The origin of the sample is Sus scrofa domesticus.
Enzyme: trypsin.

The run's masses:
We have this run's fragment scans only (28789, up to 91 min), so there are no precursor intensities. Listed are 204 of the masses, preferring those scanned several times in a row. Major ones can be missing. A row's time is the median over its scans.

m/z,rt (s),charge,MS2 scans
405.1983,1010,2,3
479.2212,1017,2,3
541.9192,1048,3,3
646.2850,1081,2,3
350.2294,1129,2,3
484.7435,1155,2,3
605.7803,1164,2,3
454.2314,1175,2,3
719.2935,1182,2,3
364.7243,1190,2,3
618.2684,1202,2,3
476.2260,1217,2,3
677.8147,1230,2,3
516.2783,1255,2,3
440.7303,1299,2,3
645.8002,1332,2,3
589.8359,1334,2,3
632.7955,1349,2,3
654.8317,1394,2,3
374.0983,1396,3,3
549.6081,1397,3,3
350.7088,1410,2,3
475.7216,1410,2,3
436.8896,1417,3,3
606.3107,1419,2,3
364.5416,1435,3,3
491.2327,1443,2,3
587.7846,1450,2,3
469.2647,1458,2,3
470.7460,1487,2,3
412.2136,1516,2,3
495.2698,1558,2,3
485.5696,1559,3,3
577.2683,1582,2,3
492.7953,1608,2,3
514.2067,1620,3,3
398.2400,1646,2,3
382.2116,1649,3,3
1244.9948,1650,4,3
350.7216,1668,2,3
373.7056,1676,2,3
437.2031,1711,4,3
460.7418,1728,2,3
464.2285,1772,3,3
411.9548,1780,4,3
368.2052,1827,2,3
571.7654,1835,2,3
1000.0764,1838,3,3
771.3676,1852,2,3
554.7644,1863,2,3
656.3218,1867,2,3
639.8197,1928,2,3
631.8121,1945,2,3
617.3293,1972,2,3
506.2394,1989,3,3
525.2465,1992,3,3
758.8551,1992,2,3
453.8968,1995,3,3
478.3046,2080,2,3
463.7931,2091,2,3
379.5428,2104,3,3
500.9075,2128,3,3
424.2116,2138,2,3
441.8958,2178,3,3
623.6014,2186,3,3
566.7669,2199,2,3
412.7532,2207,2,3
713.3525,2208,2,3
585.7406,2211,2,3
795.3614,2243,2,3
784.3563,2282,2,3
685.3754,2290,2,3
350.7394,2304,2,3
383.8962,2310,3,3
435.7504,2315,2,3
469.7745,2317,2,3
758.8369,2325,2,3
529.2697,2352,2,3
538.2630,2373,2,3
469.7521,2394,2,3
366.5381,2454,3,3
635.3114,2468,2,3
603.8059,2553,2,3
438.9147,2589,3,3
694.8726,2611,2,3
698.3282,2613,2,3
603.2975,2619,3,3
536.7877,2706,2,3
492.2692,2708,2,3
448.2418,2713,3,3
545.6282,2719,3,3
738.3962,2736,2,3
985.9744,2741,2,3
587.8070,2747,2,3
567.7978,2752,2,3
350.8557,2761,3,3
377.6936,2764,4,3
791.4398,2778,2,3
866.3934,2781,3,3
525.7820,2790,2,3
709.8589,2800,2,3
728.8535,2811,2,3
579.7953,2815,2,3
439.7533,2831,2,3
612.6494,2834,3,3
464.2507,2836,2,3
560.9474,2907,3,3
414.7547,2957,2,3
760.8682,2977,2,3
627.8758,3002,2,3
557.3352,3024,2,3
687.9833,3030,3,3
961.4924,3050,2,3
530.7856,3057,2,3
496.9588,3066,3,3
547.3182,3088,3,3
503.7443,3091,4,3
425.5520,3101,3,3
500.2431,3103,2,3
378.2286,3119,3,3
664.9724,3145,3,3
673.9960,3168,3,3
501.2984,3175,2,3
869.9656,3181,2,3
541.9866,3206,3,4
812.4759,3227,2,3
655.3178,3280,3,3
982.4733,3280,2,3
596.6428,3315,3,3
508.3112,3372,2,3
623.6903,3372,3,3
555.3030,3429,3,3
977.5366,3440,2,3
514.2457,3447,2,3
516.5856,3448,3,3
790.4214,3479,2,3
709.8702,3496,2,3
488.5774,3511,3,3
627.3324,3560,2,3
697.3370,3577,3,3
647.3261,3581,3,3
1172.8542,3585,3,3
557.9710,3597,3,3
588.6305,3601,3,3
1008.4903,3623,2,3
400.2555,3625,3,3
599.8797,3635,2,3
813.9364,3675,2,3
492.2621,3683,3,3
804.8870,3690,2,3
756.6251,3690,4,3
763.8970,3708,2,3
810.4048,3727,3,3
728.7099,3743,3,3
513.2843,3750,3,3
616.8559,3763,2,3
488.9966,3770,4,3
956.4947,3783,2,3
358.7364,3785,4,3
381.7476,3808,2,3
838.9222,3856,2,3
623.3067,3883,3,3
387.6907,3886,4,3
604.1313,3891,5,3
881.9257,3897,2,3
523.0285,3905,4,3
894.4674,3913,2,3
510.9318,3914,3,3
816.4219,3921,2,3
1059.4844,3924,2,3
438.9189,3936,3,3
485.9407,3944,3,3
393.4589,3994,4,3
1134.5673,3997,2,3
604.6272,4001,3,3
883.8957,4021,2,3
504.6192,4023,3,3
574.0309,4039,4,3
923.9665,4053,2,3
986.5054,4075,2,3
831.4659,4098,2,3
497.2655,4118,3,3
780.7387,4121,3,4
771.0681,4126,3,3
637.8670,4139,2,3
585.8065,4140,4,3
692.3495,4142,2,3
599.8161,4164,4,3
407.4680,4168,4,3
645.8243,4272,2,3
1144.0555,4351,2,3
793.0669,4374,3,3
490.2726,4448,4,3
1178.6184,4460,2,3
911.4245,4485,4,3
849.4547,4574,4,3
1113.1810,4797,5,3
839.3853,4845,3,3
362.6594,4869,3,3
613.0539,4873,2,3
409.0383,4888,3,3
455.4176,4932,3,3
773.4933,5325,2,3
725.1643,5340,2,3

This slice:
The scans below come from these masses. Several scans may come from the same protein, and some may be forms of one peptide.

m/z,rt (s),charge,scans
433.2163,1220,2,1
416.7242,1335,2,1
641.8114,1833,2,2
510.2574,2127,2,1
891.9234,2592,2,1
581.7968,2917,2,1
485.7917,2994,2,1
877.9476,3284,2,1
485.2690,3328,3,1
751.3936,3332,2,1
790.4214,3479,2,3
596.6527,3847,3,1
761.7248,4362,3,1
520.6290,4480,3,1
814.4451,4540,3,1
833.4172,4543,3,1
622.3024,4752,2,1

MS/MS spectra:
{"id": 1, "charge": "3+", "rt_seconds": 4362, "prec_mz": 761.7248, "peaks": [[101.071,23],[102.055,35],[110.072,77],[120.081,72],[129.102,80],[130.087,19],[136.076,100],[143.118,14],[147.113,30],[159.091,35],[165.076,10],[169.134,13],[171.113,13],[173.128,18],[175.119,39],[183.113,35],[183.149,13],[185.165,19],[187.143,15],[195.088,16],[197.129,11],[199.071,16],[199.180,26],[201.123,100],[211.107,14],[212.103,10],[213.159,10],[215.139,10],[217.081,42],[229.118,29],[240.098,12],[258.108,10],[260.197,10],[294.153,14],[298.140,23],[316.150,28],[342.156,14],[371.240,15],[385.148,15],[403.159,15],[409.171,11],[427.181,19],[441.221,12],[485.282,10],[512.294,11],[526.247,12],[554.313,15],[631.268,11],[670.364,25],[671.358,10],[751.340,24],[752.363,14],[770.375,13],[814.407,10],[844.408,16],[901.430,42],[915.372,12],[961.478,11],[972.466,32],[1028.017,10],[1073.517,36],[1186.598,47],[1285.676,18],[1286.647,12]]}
Fragment annotation:
m/z 101.071: immonium Q
m/z 102.055: a(1)
m/z 110.072: immonium H
m/z 120.081: immonium F
m/z 169.134: int PV-28
m/z 175.119: y(1)
m/z 185.165: int VI-28
m/z 187.143: int LT-28
m/z 195.088: int GH
m/z 197.129: int PV
m/z 199.071: int SE-18
m/z 201.123: a(2)
m/z 211.107: b(2)-18
m/z 212.103: int NP
m/z 213.159: int VI
m/z 215.139: int LT
m/z 217.081: int SE
m/z 229.118: b(2)
m/z 298.140: b(3)-18
m/z 316.150: b(3)
m/z 342.156: int FGH
m/z 371.240: y(3)
m/z 427.181: b(4)-18
m/z 441.221: int FGHV
m/z 485.282: y(4)
m/z 526.247: b(5)-18
m/z 670.364: y(6)
m/z 844.408: y(7)
m/z 901.430: y(8)
m/z 972.466: y(9)
m/z 1028.017: y(19)(2+)
m/z 1073.517: y(10)
m/z 1186.598: y(11)
m/z 1285.676: y(12)
Best hit: EVSEVIFGHVLTAGC[+71.0371]GQNPVR
Estimated confidence: probable, 90%
Source protein: Sterol O-acyltransferase 2 (ACAT2, A0A0B8RZS7)

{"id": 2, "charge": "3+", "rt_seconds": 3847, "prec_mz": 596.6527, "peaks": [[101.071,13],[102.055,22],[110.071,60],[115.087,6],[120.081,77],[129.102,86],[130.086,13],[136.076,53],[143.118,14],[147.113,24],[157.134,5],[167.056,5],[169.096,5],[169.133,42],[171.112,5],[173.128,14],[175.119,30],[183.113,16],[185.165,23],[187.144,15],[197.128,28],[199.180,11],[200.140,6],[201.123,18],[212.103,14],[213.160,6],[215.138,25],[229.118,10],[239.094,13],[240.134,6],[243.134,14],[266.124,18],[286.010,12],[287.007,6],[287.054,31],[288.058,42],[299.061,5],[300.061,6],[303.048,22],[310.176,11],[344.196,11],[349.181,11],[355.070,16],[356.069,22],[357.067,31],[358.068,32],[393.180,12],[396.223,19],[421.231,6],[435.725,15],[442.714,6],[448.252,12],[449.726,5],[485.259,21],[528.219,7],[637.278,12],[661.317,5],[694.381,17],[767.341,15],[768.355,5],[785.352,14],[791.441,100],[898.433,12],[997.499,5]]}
Fragment annotation:
m/z 101.071: a(2)
m/z 102.055: immonium E
m/z 110.071: immonium H
m/z 120.081: immonium F
m/z 175.119: y(1)
m/z 266.124: b(3)
m/z 344.196: int PVF
m/z 349.181: y(3)
m/z 393.180: b(7)(2+)
m/z 396.223: y(7)(2+)
m/z 448.252: y(4)
m/z 449.726: b(8)(2+)
m/z 528.219: b(5)
m/z 694.381: y(6)
m/z 767.341: b(7)-18
m/z 785.352: b(7)
m/z 791.441: y(7)
m/z 898.433: b(8)
m/z 997.499: b(9)
Best hit: AGHFDKEIVPVFVSSR
Estimated confidence: confident, 99%
Source protein: Sterol O-acyltransferase 2 (ACAT2, A0A0B8RZS7)

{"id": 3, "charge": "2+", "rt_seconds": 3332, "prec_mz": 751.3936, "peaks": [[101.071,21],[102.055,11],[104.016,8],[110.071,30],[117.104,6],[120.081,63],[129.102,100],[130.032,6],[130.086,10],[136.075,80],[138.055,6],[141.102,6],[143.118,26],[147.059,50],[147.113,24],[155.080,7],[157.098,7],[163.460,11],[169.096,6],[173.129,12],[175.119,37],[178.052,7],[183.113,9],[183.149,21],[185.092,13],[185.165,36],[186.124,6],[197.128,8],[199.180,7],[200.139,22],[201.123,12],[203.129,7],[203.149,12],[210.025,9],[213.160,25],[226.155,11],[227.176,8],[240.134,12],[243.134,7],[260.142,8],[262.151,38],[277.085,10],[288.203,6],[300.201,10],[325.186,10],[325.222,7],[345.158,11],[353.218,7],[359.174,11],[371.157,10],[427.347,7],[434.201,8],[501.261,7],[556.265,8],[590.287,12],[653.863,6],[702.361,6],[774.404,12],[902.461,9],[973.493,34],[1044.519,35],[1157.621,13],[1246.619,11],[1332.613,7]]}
Fragment annotation:
m/z 101.071: immonium Q
m/z 143.118: a(2)
m/z 175.119: y(1)
m/z 262.151: y(2)
m/z 345.158: b(3)
m/z 359.174: y(3)-18
m/z 434.201: y(4)
m/z 590.287: y(6)
m/z 774.404: y(8)
m/z 902.461: y(9)
m/z 973.493: y(10)
m/z 1157.621: y(12)
Best hit: AVC[+71.0371]LAAQAIGVGDSR
Estimated confidence: probable, 90%
Source protein: Sterol O-acyltransferase 2 (ACAT2, A0A0B8RZS7)

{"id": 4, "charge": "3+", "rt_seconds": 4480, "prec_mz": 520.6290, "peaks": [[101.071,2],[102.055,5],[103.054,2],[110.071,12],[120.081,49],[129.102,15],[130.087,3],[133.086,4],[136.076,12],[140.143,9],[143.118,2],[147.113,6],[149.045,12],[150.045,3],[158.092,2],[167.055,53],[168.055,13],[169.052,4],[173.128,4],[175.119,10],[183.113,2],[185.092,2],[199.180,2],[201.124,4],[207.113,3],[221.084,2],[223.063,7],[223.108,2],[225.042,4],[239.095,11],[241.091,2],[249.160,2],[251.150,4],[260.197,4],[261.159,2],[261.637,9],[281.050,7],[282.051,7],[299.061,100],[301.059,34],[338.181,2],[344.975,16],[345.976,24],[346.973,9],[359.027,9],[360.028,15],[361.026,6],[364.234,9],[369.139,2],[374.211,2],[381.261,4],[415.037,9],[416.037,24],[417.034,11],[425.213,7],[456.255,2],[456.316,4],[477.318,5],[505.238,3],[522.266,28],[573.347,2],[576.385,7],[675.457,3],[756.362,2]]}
Fragment annotation:
m/z 102.055: immonium E
m/z 110.071: immonium H
m/z 120.081: immonium F
m/z 136.076: immonium Y
m/z 158.092: y(1)-17
m/z 175.119: y(1)
m/z 199.180: a(2)
m/z 261.637: y(4)(2+)
m/z 338.181: y(2)
m/z 364.234: b(3)
m/z 425.213: y(3)
m/z 477.318: b(4)
m/z 505.238: y(4)-17
m/z 522.266: y(4)
m/z 576.385: b(5)
m/z 675.457: b(6)
m/z 756.362: y(6)
Best hit: LLHLVVESFPSYR
Estimated confidence: probable, 90%
Source protein: Queuosine 5'-phosphate N-glycosylase/hydrolase (A0A8D0RWJ2)

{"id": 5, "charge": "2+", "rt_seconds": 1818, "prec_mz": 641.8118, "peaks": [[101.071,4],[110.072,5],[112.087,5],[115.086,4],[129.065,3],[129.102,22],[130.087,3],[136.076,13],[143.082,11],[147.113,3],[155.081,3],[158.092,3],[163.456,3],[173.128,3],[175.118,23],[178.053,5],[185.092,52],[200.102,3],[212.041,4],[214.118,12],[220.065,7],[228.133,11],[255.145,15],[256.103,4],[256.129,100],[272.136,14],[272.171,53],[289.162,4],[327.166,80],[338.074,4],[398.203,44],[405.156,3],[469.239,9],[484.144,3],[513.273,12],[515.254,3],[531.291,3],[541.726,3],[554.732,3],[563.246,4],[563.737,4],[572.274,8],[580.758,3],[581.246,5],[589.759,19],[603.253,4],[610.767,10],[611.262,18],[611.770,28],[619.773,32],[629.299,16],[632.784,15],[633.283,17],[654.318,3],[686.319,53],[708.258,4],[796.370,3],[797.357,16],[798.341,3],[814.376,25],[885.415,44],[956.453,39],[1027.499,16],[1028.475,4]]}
Fragment annotation:
m/z 101.071: immonium Q
m/z 112.087: immonium R-17
m/z 115.086: int AA-28
m/z 143.082: int AA
m/z 158.092: y(1)-17
m/z 175.118: y(1)
m/z 185.092: b(2)
m/z 200.102: int AQ
m/z 214.118: int AAA
m/z 228.133: a(3)
m/z 255.145: y(2)-17
m/z 256.129: b(3)
m/z 272.171: y(2)
m/z 327.166: b(4)
m/z 398.203: b(5)
m/z 469.239: b(6)
m/z 515.254: y(5)
m/z 572.274: y(6)
m/z 629.299: y(7)
m/z 654.318: b(8)
m/z 686.319: y(8)
m/z 796.370: y(9)-18
m/z 797.357: y(9)-17
m/z 814.376: y(9)
m/z 885.415: y(10)
m/z 956.453: y(11)
Best hit: (ac)-AAAAAAQGGGGGEPR
Estimated confidence: confident, 99%
Source protein: a variant or close relative of Mitogen-activated protein kinase (MAPK3, A0A8D1T9C9)

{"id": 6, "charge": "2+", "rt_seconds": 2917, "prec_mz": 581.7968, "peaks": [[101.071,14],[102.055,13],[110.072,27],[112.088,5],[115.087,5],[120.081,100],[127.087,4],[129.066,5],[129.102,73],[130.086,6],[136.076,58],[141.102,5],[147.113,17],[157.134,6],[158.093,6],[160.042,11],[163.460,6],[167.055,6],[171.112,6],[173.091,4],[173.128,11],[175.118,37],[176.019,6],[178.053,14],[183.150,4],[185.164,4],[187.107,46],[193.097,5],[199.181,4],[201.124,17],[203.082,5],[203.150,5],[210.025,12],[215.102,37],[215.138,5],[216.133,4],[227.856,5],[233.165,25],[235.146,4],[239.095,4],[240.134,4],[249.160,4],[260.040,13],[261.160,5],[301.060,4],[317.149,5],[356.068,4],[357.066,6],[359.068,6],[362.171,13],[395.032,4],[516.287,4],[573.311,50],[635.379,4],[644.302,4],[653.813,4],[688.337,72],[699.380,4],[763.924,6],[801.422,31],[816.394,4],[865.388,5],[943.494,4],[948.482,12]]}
Fragment annotation:
m/z 101.071: immonium Q
m/z 112.088: immonium R-17
m/z 120.081: immonium F
m/z 158.093: y(1)-17
m/z 175.118: y(1)
m/z 187.107: a(2)
m/z 215.102: b(2)
m/z 233.165: int FI-28
m/z 261.160: int FI
m/z 362.171: b(3)
m/z 516.287: y(5)
m/z 573.311: y(6)
m/z 688.337: y(7)
m/z 801.422: y(8)
m/z 948.482: y(9)
Best hit: DVFIDGGGVQR
Estimated confidence: confident, 99%
Source protein: Queuosine 5'-phosphate N-glycosylase/hydrolase (A0A8D0RWJ2)

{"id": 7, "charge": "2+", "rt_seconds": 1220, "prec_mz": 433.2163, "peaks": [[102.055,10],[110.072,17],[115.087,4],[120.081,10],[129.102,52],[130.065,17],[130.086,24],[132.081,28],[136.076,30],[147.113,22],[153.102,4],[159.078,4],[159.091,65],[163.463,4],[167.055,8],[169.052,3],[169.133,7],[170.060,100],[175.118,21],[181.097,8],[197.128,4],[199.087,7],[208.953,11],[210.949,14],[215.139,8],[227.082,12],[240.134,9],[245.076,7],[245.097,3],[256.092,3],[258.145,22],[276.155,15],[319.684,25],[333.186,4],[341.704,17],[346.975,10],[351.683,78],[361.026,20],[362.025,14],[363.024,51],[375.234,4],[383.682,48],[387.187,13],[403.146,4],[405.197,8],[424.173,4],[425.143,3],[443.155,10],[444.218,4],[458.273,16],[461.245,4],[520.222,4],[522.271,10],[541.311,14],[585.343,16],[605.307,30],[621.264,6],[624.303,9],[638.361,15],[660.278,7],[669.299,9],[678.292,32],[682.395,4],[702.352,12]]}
Fragment annotation:
m/z 169.133: a(2)
m/z 175.118: y(1)
m/z 197.128: b(2)
m/z 351.683: y(6)-64(2+)
m/z 375.234: y(3)
m/z 383.682: y(6)(2+)
m/z 458.273: y(4)-64
m/z 522.271: y(4)
m/z 605.307: y(5)-64
m/z 669.299: y(5)
Best hit: VPM(ox)M(ox)SLR
Estimated confidence: probable, 90%
Source protein: Serpin A3-8 (LOC396685, A0A8D1PPI7)

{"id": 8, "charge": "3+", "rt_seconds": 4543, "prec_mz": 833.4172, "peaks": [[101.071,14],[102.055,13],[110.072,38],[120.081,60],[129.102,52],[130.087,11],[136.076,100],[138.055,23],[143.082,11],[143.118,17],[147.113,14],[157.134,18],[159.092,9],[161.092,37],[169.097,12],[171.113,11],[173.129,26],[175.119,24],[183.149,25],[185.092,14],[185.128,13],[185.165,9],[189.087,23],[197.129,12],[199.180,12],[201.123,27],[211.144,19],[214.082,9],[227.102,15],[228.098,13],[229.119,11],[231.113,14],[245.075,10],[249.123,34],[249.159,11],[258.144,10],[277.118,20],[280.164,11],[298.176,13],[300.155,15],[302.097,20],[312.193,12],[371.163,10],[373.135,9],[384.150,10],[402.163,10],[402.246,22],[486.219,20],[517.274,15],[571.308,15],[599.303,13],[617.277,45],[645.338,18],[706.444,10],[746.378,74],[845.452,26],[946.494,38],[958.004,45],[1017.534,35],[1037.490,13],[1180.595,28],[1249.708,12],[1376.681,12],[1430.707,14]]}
Fragment annotation:
m/z 101.071: immonium Q
m/z 102.055: immonium E
m/z 136.076: immonium Y
m/z 157.134: a(2)
m/z 175.119: y(1)
m/z 185.128: b(2)
m/z 300.155: b(3)
m/z 302.097: int DEG
m/z 312.193: int PIT
m/z 402.246: y(3)
m/z 486.219: b(5)
m/z 517.274: y(4)
m/z 571.308: a(6)
m/z 599.303: b(6)
m/z 645.338: y(5)
m/z 746.378: y(6)
m/z 845.452: y(7)
m/z 946.494: y(8)
m/z 1017.534: y(9)
m/z 1180.595: y(10)
Best hit: ALDEGIPITSASYYATVTQDQVR
Estimated confidence: confident, 99%
Source protein: Queuosine 5'-phosphate N-glycosylase/hydrolase (A0A8D0RWJ2)

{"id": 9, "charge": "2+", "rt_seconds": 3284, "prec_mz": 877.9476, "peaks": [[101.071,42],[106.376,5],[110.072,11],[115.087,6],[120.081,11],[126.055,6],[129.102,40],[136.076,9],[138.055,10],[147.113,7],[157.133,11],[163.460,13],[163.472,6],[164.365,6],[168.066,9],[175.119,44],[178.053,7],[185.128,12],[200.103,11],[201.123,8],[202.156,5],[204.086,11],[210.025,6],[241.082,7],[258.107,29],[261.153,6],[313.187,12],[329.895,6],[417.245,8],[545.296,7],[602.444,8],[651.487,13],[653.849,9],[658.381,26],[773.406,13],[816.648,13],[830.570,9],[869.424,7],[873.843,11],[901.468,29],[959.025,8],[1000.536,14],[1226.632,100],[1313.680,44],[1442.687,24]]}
Fragment annotation:
m/z 101.071: immonium Q
m/z 157.133: a(2)
m/z 175.119: y(1)
m/z 185.128: b(2)
m/z 200.103: int AQ
m/z 258.107: int QE
m/z 313.187: b(3)
m/z 417.245: y(3)
m/z 545.296: y(4)
m/z 658.381: y(5)
m/z 773.406: y(6)
m/z 869.424: prec-17(2+)
m/z 901.468: y(7)
m/z 1000.536: y(8)
m/z 1226.632: y(10)
m/z 1313.680: y(11)
m/z 1442.687: y(12)
Best hit: LAQESPEVQDLQLER
Estimated confidence: confident, 99%
Source protein: VPS37C subunit of ESCRT-I (VPS37C, A0A4X1VM41)

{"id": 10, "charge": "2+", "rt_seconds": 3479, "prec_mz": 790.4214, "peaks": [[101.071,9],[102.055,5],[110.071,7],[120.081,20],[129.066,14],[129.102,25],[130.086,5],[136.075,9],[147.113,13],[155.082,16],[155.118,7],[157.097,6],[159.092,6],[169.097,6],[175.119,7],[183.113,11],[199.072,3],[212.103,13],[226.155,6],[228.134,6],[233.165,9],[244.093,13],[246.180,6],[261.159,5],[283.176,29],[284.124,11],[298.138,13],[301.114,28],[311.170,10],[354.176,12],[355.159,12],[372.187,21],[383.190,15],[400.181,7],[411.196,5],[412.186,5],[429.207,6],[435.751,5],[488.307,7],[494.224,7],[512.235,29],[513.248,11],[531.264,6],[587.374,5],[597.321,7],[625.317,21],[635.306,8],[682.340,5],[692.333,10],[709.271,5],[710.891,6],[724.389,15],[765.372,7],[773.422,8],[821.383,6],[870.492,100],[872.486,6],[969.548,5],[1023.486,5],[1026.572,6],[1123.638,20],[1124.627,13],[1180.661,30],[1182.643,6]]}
Fragment annotation:
m/z 101.071: a(2)
m/z 102.055: immonium E
m/z 129.066: b(2)
m/z 129.102: y(1)-18
m/z 130.086: y(1)-17
m/z 147.113: y(1)
m/z 212.103: int GPG
m/z 244.093: b(3)
m/z 246.180: y(2)
m/z 284.124: int PGE
m/z 301.114: b(4)
m/z 311.170: int GVGP
m/z 372.187: a(5)
m/z 383.190: int VPGE
m/z 400.181: b(5)
m/z 435.751: y(8)(2+)
m/z 488.307: y(4)
m/z 512.235: int PGEVE
m/z 587.374: y(5)
m/z 625.317: int PGEVEI
m/z 692.333: b(9)-18
m/z 870.492: y(8)
m/z 969.548: y(9)
m/z 1026.572: y(10)
m/z 1123.638: y(11)
m/z 1180.661: y(12)
Best hit: GADGVGPGVPGEVEIVK
Estimated confidence: confident, 99%
Source protein: Mitogen-activated protein kinase (MAPK3, A0A8D1T9C9)

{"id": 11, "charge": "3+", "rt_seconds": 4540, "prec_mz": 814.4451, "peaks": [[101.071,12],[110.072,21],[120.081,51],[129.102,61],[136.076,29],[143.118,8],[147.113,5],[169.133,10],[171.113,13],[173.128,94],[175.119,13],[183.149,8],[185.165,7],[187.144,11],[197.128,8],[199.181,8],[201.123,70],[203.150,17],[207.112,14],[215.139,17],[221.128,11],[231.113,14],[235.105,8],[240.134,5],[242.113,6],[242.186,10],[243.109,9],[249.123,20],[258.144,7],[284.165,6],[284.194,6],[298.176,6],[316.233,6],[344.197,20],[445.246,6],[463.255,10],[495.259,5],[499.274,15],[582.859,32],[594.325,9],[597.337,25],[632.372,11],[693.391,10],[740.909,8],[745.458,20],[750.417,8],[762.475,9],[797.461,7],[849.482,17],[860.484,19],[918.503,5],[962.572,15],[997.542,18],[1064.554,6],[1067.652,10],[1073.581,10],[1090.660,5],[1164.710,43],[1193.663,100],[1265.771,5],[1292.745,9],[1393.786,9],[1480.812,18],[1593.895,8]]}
Fragment annotation:
m/z 110.072: immonium H
m/z 120.081: immonium F
m/z 143.118: int IG-28
m/z 169.133: int VP-28
m/z 171.113: int IG
m/z 173.128: a(2)
m/z 175.119: y(1)
m/z 197.128: int VP
m/z 201.123: b(2)
m/z 240.134: int IGS-18
m/z 243.109: int NGA
m/z 258.144: int IGS
m/z 298.176: int TVP
m/z 499.274: y(9)(2+)
m/z 597.337: y(11)(2+)
m/z 632.372: y(6)
m/z 740.909: y(14)(2+)
m/z 745.458: y(7)
m/z 860.484: y(8)
m/z 918.503: y(18)(2+)
m/z 997.542: y(9)
m/z 1193.663: y(11)
m/z 1393.786: y(13)
m/z 1480.812: y(14)
m/z 1593.895: y(15)
Best hit: TVIGSFNGALSTVPVHDLGSTVIR picked at isotope +1
Estimated confidence: likely, 75%
Could also be: TVIGSFN(deam)GALSTVPVHDLGSTVIR, unlikely, 20%
Source protein: Sterol O-acyltransferase 2 (ACAT2, A0A0B8RZS7)

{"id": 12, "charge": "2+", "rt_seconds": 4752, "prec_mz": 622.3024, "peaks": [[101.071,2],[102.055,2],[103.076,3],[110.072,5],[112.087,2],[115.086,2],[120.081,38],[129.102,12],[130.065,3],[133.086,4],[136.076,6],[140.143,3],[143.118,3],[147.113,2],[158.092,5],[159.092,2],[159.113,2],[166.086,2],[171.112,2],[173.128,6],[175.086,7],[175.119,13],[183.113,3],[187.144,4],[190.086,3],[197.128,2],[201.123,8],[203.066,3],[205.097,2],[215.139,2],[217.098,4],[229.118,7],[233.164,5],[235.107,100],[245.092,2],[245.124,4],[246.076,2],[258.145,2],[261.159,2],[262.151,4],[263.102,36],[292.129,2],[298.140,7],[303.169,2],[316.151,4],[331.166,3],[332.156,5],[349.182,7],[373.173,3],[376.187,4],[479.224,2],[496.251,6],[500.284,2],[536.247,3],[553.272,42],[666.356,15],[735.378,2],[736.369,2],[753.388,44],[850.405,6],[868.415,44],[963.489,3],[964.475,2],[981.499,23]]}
Fragment annotation:
m/z 112.087: immonium R-17
m/z 120.081: immonium F
m/z 143.118: int LG-28
m/z 158.092: y(1)-17
m/z 171.112: int LG
m/z 173.128: int SL-28
m/z 175.119: y(1)
m/z 183.113: int SL-18
m/z 201.123: int SL
m/z 203.066: int DS
m/z 205.097: int GF
m/z 229.118: int LD
m/z 233.164: int FL-28
m/z 235.107: a(2)
m/z 245.092: b(2)-18
m/z 245.124: y(2)-17
m/z 258.145: int SLG
m/z 261.159: int FL
m/z 262.151: y(2)
m/z 263.102: b(2)
m/z 292.129: int GFS
m/z 298.140: int LDS-18
m/z 316.151: int LDS
m/z 332.156: y(3)-17
m/z 349.182: y(3)
m/z 373.173: int DSLG
m/z 376.187: b(3)
m/z 479.224: y(4)-17
m/z 496.251: y(4)
m/z 536.247: y(5)-17
m/z 553.272: y(5)
m/z 666.356: y(6)
m/z 735.378: y(7)-18
m/z 736.369: y(7)-17
m/z 753.388: y(7)
m/z 850.405: y(8)-18
m/z 868.415: y(8)
m/z 963.489: y(9)-18
m/z 964.475: y(9)-17
m/z 981.499: y(9)
Best hit: DFLDSLGFSSR
Estimated confidence: confident, 99%
Source protein: Thymidylate synthase (A0A4X1VQ71)

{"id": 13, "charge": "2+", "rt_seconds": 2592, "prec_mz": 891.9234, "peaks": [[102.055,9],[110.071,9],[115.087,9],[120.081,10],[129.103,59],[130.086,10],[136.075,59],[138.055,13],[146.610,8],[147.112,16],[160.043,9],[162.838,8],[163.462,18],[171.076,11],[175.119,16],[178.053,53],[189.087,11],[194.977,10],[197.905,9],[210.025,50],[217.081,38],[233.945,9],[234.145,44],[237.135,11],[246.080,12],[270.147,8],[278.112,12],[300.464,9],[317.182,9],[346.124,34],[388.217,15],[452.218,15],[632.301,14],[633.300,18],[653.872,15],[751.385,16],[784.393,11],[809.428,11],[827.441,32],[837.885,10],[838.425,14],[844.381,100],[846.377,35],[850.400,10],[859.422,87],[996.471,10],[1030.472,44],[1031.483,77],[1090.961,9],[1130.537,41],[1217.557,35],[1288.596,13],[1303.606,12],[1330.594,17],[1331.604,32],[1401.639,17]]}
Fragment annotation:
m/z 102.055: immonium E
m/z 120.081: immonium F
m/z 129.103: y(1)-18
m/z 130.086: y(1)-17
m/z 147.112: y(1)
m/z 189.087: a(2)
m/z 217.081: b(2)
m/z 234.145: y(2)
m/z 317.182: y(3)-64
m/z 346.124: b(3)
m/z 388.217: y(4)-64
m/z 452.218: y(4)
m/z 859.422: prec-64(2+)
Best hit: TDEFPRPGSTLEAM(ox)SK picked at isotope +1
Estimated confidence: probable, 90%
Source protein: Sterol O-acyltransferase 2 (ACAT2, A0A0B8RZS7)

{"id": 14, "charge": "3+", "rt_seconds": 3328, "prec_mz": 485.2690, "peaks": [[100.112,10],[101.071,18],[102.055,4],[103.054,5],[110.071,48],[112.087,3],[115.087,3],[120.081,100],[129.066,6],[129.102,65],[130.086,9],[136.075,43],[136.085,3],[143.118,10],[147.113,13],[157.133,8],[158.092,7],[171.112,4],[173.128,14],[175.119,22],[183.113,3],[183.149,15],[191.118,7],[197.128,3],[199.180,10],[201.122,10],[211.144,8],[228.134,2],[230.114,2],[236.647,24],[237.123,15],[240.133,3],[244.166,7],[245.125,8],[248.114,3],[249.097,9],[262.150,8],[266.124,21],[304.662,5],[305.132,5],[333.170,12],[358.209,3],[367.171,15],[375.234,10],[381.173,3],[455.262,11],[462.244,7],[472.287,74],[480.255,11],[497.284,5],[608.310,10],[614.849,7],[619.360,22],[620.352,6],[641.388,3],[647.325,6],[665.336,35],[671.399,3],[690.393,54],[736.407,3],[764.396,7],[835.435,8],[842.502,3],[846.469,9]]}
Fragment annotation:
m/z 101.071: immonium Q
m/z 110.071: immonium H
m/z 112.087: immonium R-17
m/z 120.081: immonium F
m/z 143.118: int VA-28
m/z 158.092: y(1)-17
m/z 171.112: int VA
m/z 173.128: int IS-28
m/z 175.119: y(1)
m/z 183.113: int IS-18
m/z 183.149: int PI-28
m/z 201.122: int IS
m/z 211.144: int PI
m/z 228.134: y(4)-17(2+)
m/z 230.114: int QT
m/z 236.647: y(4)(2+)
m/z 245.125: y(2)-17
m/z 248.114: b(2)-18
m/z 249.097: b(2)-17
m/z 262.150: y(2)
m/z 266.124: b(2)
m/z 304.662: b(5)(2+)
m/z 333.170: b(6)(2+)
m/z 358.209: y(3)-17
m/z 367.171: b(3)
m/z 375.234: y(3)
m/z 455.262: y(4)-17
m/z 462.244: b(4)-18
m/z 472.287: y(4)
m/z 480.255: b(4)
m/z 608.310: b(5)
m/z 619.360: y(5)
m/z 647.325: b(6)-18
m/z 665.336: b(6)
m/z 690.393: y(6)
m/z 736.407: a(7)
m/z 764.396: b(7)
m/z 835.435: b(8)
m/z 846.469: y(8)
Best hit: HQTLQGVAFPISR
Estimated confidence: confident, 99%
Source protein: Twinfilin-1 (TWF1, A0A4X1TXZ7)

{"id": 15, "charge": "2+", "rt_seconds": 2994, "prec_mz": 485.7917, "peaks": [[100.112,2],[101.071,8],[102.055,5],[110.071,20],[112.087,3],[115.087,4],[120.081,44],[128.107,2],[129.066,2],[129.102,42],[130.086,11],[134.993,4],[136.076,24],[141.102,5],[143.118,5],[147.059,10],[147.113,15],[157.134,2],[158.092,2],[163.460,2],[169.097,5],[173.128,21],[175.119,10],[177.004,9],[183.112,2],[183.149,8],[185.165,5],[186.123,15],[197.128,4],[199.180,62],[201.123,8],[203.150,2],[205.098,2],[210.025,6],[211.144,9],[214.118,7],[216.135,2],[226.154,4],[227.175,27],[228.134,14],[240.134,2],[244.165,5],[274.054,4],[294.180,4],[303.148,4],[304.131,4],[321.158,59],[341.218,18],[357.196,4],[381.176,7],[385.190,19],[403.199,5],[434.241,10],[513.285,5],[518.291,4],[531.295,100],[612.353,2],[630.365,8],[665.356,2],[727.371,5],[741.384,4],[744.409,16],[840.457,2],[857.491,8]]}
Fragment annotation:
m/z 129.102: y(1)-18
m/z 130.086: y(1)-17
m/z 147.113: y(1)
m/z 183.149: int PL-28
m/z 186.123: int NV-28
m/z 197.128: int VP
m/z 199.180: a(2)
m/z 211.144: int PL
m/z 214.118: int NV
m/z 227.175: b(2)
m/z 228.134: int LN
m/z 303.148: y(2)-18
m/z 304.131: y(2)-17
m/z 321.158: y(2)
m/z 341.218: b(3)
m/z 385.190: int PLC[+71.0371]
m/z 434.241: y(3)
m/z 513.285: y(4)-18
m/z 531.295: y(4)
m/z 630.365: y(5)
m/z 744.409: y(6)
m/z 840.457: y(7)-17
m/z 857.491: y(7)
Best hit: ILNVPLC[+71.0371]K
Estimated confidence: probable, 90%
Source protein: Folate receptor 3 (gamma) (FOLR1, A0A8D1AUS2)

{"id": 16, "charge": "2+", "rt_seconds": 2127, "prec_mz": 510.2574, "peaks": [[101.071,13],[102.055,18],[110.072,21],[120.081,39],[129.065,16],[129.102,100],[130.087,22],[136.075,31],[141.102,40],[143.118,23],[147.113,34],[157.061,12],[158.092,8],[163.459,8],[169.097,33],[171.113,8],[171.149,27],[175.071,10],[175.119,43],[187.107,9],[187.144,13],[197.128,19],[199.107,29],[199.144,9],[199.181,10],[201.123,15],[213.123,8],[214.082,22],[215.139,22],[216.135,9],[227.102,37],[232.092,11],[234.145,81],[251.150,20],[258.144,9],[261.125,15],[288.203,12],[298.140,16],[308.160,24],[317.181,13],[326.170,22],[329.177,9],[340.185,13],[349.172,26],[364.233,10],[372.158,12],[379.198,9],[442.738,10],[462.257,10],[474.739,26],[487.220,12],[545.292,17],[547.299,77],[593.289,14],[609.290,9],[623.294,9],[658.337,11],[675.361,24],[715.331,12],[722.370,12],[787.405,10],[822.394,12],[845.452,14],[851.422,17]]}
Fragment annotation:
m/z 102.055: immonium E
m/z 129.102: y(1)-18
m/z 130.087: y(1)-17
m/z 141.102: a(2)
m/z 147.113: y(1)
m/z 169.097: b(2)
m/z 216.135: y(2)-18
m/z 234.145: y(2)
m/z 298.140: b(3)
m/z 340.185: int PEI
m/z 349.172: y(3)
m/z 442.738: y(8)-64(2+)
m/z 462.257: y(4)
m/z 474.739: y(8)(2+)
m/z 487.220: int PEIM(ox)
m/z 545.292: y(5)-64
m/z 609.290: y(5)
m/z 715.331: int PEIM(ox)LN(deam)
m/z 722.370: y(6)
m/z 851.422: y(7)
Best hit: APEIM(ox)LN(deam)SK
Estimated confidence: confident, 99%
Source protein: Mitogen-activated protein kinase (MAPK3, A0A8D1T9C9)

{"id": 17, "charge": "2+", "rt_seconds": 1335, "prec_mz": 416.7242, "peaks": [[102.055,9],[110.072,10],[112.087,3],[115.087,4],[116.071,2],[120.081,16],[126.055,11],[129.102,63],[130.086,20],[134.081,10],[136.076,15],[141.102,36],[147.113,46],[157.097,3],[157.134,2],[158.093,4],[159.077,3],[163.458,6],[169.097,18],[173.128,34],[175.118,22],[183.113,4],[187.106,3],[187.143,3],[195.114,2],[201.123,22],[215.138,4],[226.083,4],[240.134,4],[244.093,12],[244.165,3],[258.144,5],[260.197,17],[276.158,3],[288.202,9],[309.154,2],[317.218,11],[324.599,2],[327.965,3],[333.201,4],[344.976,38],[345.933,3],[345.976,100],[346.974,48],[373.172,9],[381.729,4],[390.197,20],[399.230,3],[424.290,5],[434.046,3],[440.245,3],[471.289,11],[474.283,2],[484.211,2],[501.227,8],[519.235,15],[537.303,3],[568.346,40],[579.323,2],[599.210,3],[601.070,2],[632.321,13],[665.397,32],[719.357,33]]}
Fragment annotation:
m/z 102.055: immonium E
m/z 129.102: y(1)-18
m/z 130.086: y(1)-17
m/z 147.113: y(1)
m/z 173.128: a(2)
m/z 183.113: b(2)-18
m/z 201.123: b(2)
m/z 258.144: y(2)-18
m/z 276.158: y(2)
m/z 373.172: y(3)-17
m/z 390.197: y(3)
m/z 501.227: y(4)-18
m/z 519.235: y(4)
m/z 632.321: y(5)
m/z 719.357: y(6)
Best hit: ISIENEK
Estimated confidence: confident, 99%
Source protein: Twinfilin-1 (TWF1, A0A4X1TXZ7)

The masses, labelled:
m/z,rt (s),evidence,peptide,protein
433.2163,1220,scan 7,VPM(ox)M(ox)SLR,Serpin A3-8 (A0A8D1PPI7)
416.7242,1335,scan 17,ISIENEK,TWF1
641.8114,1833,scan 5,(ac)-AAAAAAQGGGGGEPR,a variant or close relative of MAPK3
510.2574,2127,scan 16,APEIM(ox)LN(deam)SK,MAPK3
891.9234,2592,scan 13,TDEFPRPGSTLEAM(ox)SK picked at isotope +1,ACAT2
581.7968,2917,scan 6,DVFIDGGGVQR,Queuosine 5'-phosphate N-glycosylase/hydrolase (A0A8D0RWJ2)
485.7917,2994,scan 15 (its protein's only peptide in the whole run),ILNVPLC[+71.0371]K,FOLR1 (rests on one peptide)
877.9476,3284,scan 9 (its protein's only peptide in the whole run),LAQESPEVQDLQLER,VPS37C (rests on one peptide)
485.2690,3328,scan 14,HQTLQGVAFPISR,TWF1
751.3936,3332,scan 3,AVC[+71.0371]LAAQAIGVGDSR,ACAT2
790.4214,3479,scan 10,GADGVGPGVPGEVEIVK,MAPK3
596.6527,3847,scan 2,AGHFDKEIVPVFVSSR,ACAT2
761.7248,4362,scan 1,EVSEVIFGHVLTAGC[+71.0371]GQNPVR,ACAT2
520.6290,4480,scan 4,LLHLVVESFPSYR,Queuosine 5'-phosphate N-glycosylase/hydrolase (A0A8D0RWJ2)
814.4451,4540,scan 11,TVIGSFNGALSTVPVHDLGSTVIR picked at isotope +1 (uncertain),ACAT2
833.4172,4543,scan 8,ALDEGIPITSASYYATVTQDQVR,Queuosine 5'-phosphate N-glycosylase/hydrolase (A0A8D0RWJ2)
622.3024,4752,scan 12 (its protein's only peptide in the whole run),DFLDSLGFSSR,Thymidylate synthase (A0A4X1VQ71) (rests on one peptide)

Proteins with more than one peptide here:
- Scans 1, 2, 3, 11 and 13: 5 peptides of Sterol O-acyltransferase 2 (ACAT2, A0A0B8RZS7). These scans cover residues 16-39, 51-71, 98-112, 195-210 and 218-233 of its 397 residues.
- Scans 4, 6 and 8: 3 peptides of Queuosine 5'-phosphate N-glycosylase/hydrolase (A0A8D0RWJ2). These scans cover residues 20-30, 109-131 and 181-193 of its 341 residues.
- Scans 5, 10 and 16: 3 peptides of Mitogen-activated protein kinase (MAPK3, A0A8D1T9C9) or of its close relatives.
- Scans 14 and 17: 2 peptides of Twinfilin-1 (TWF1, A0A4X1TXZ7). These scans cover residues 30-36 and 179-191 of its 357 residues.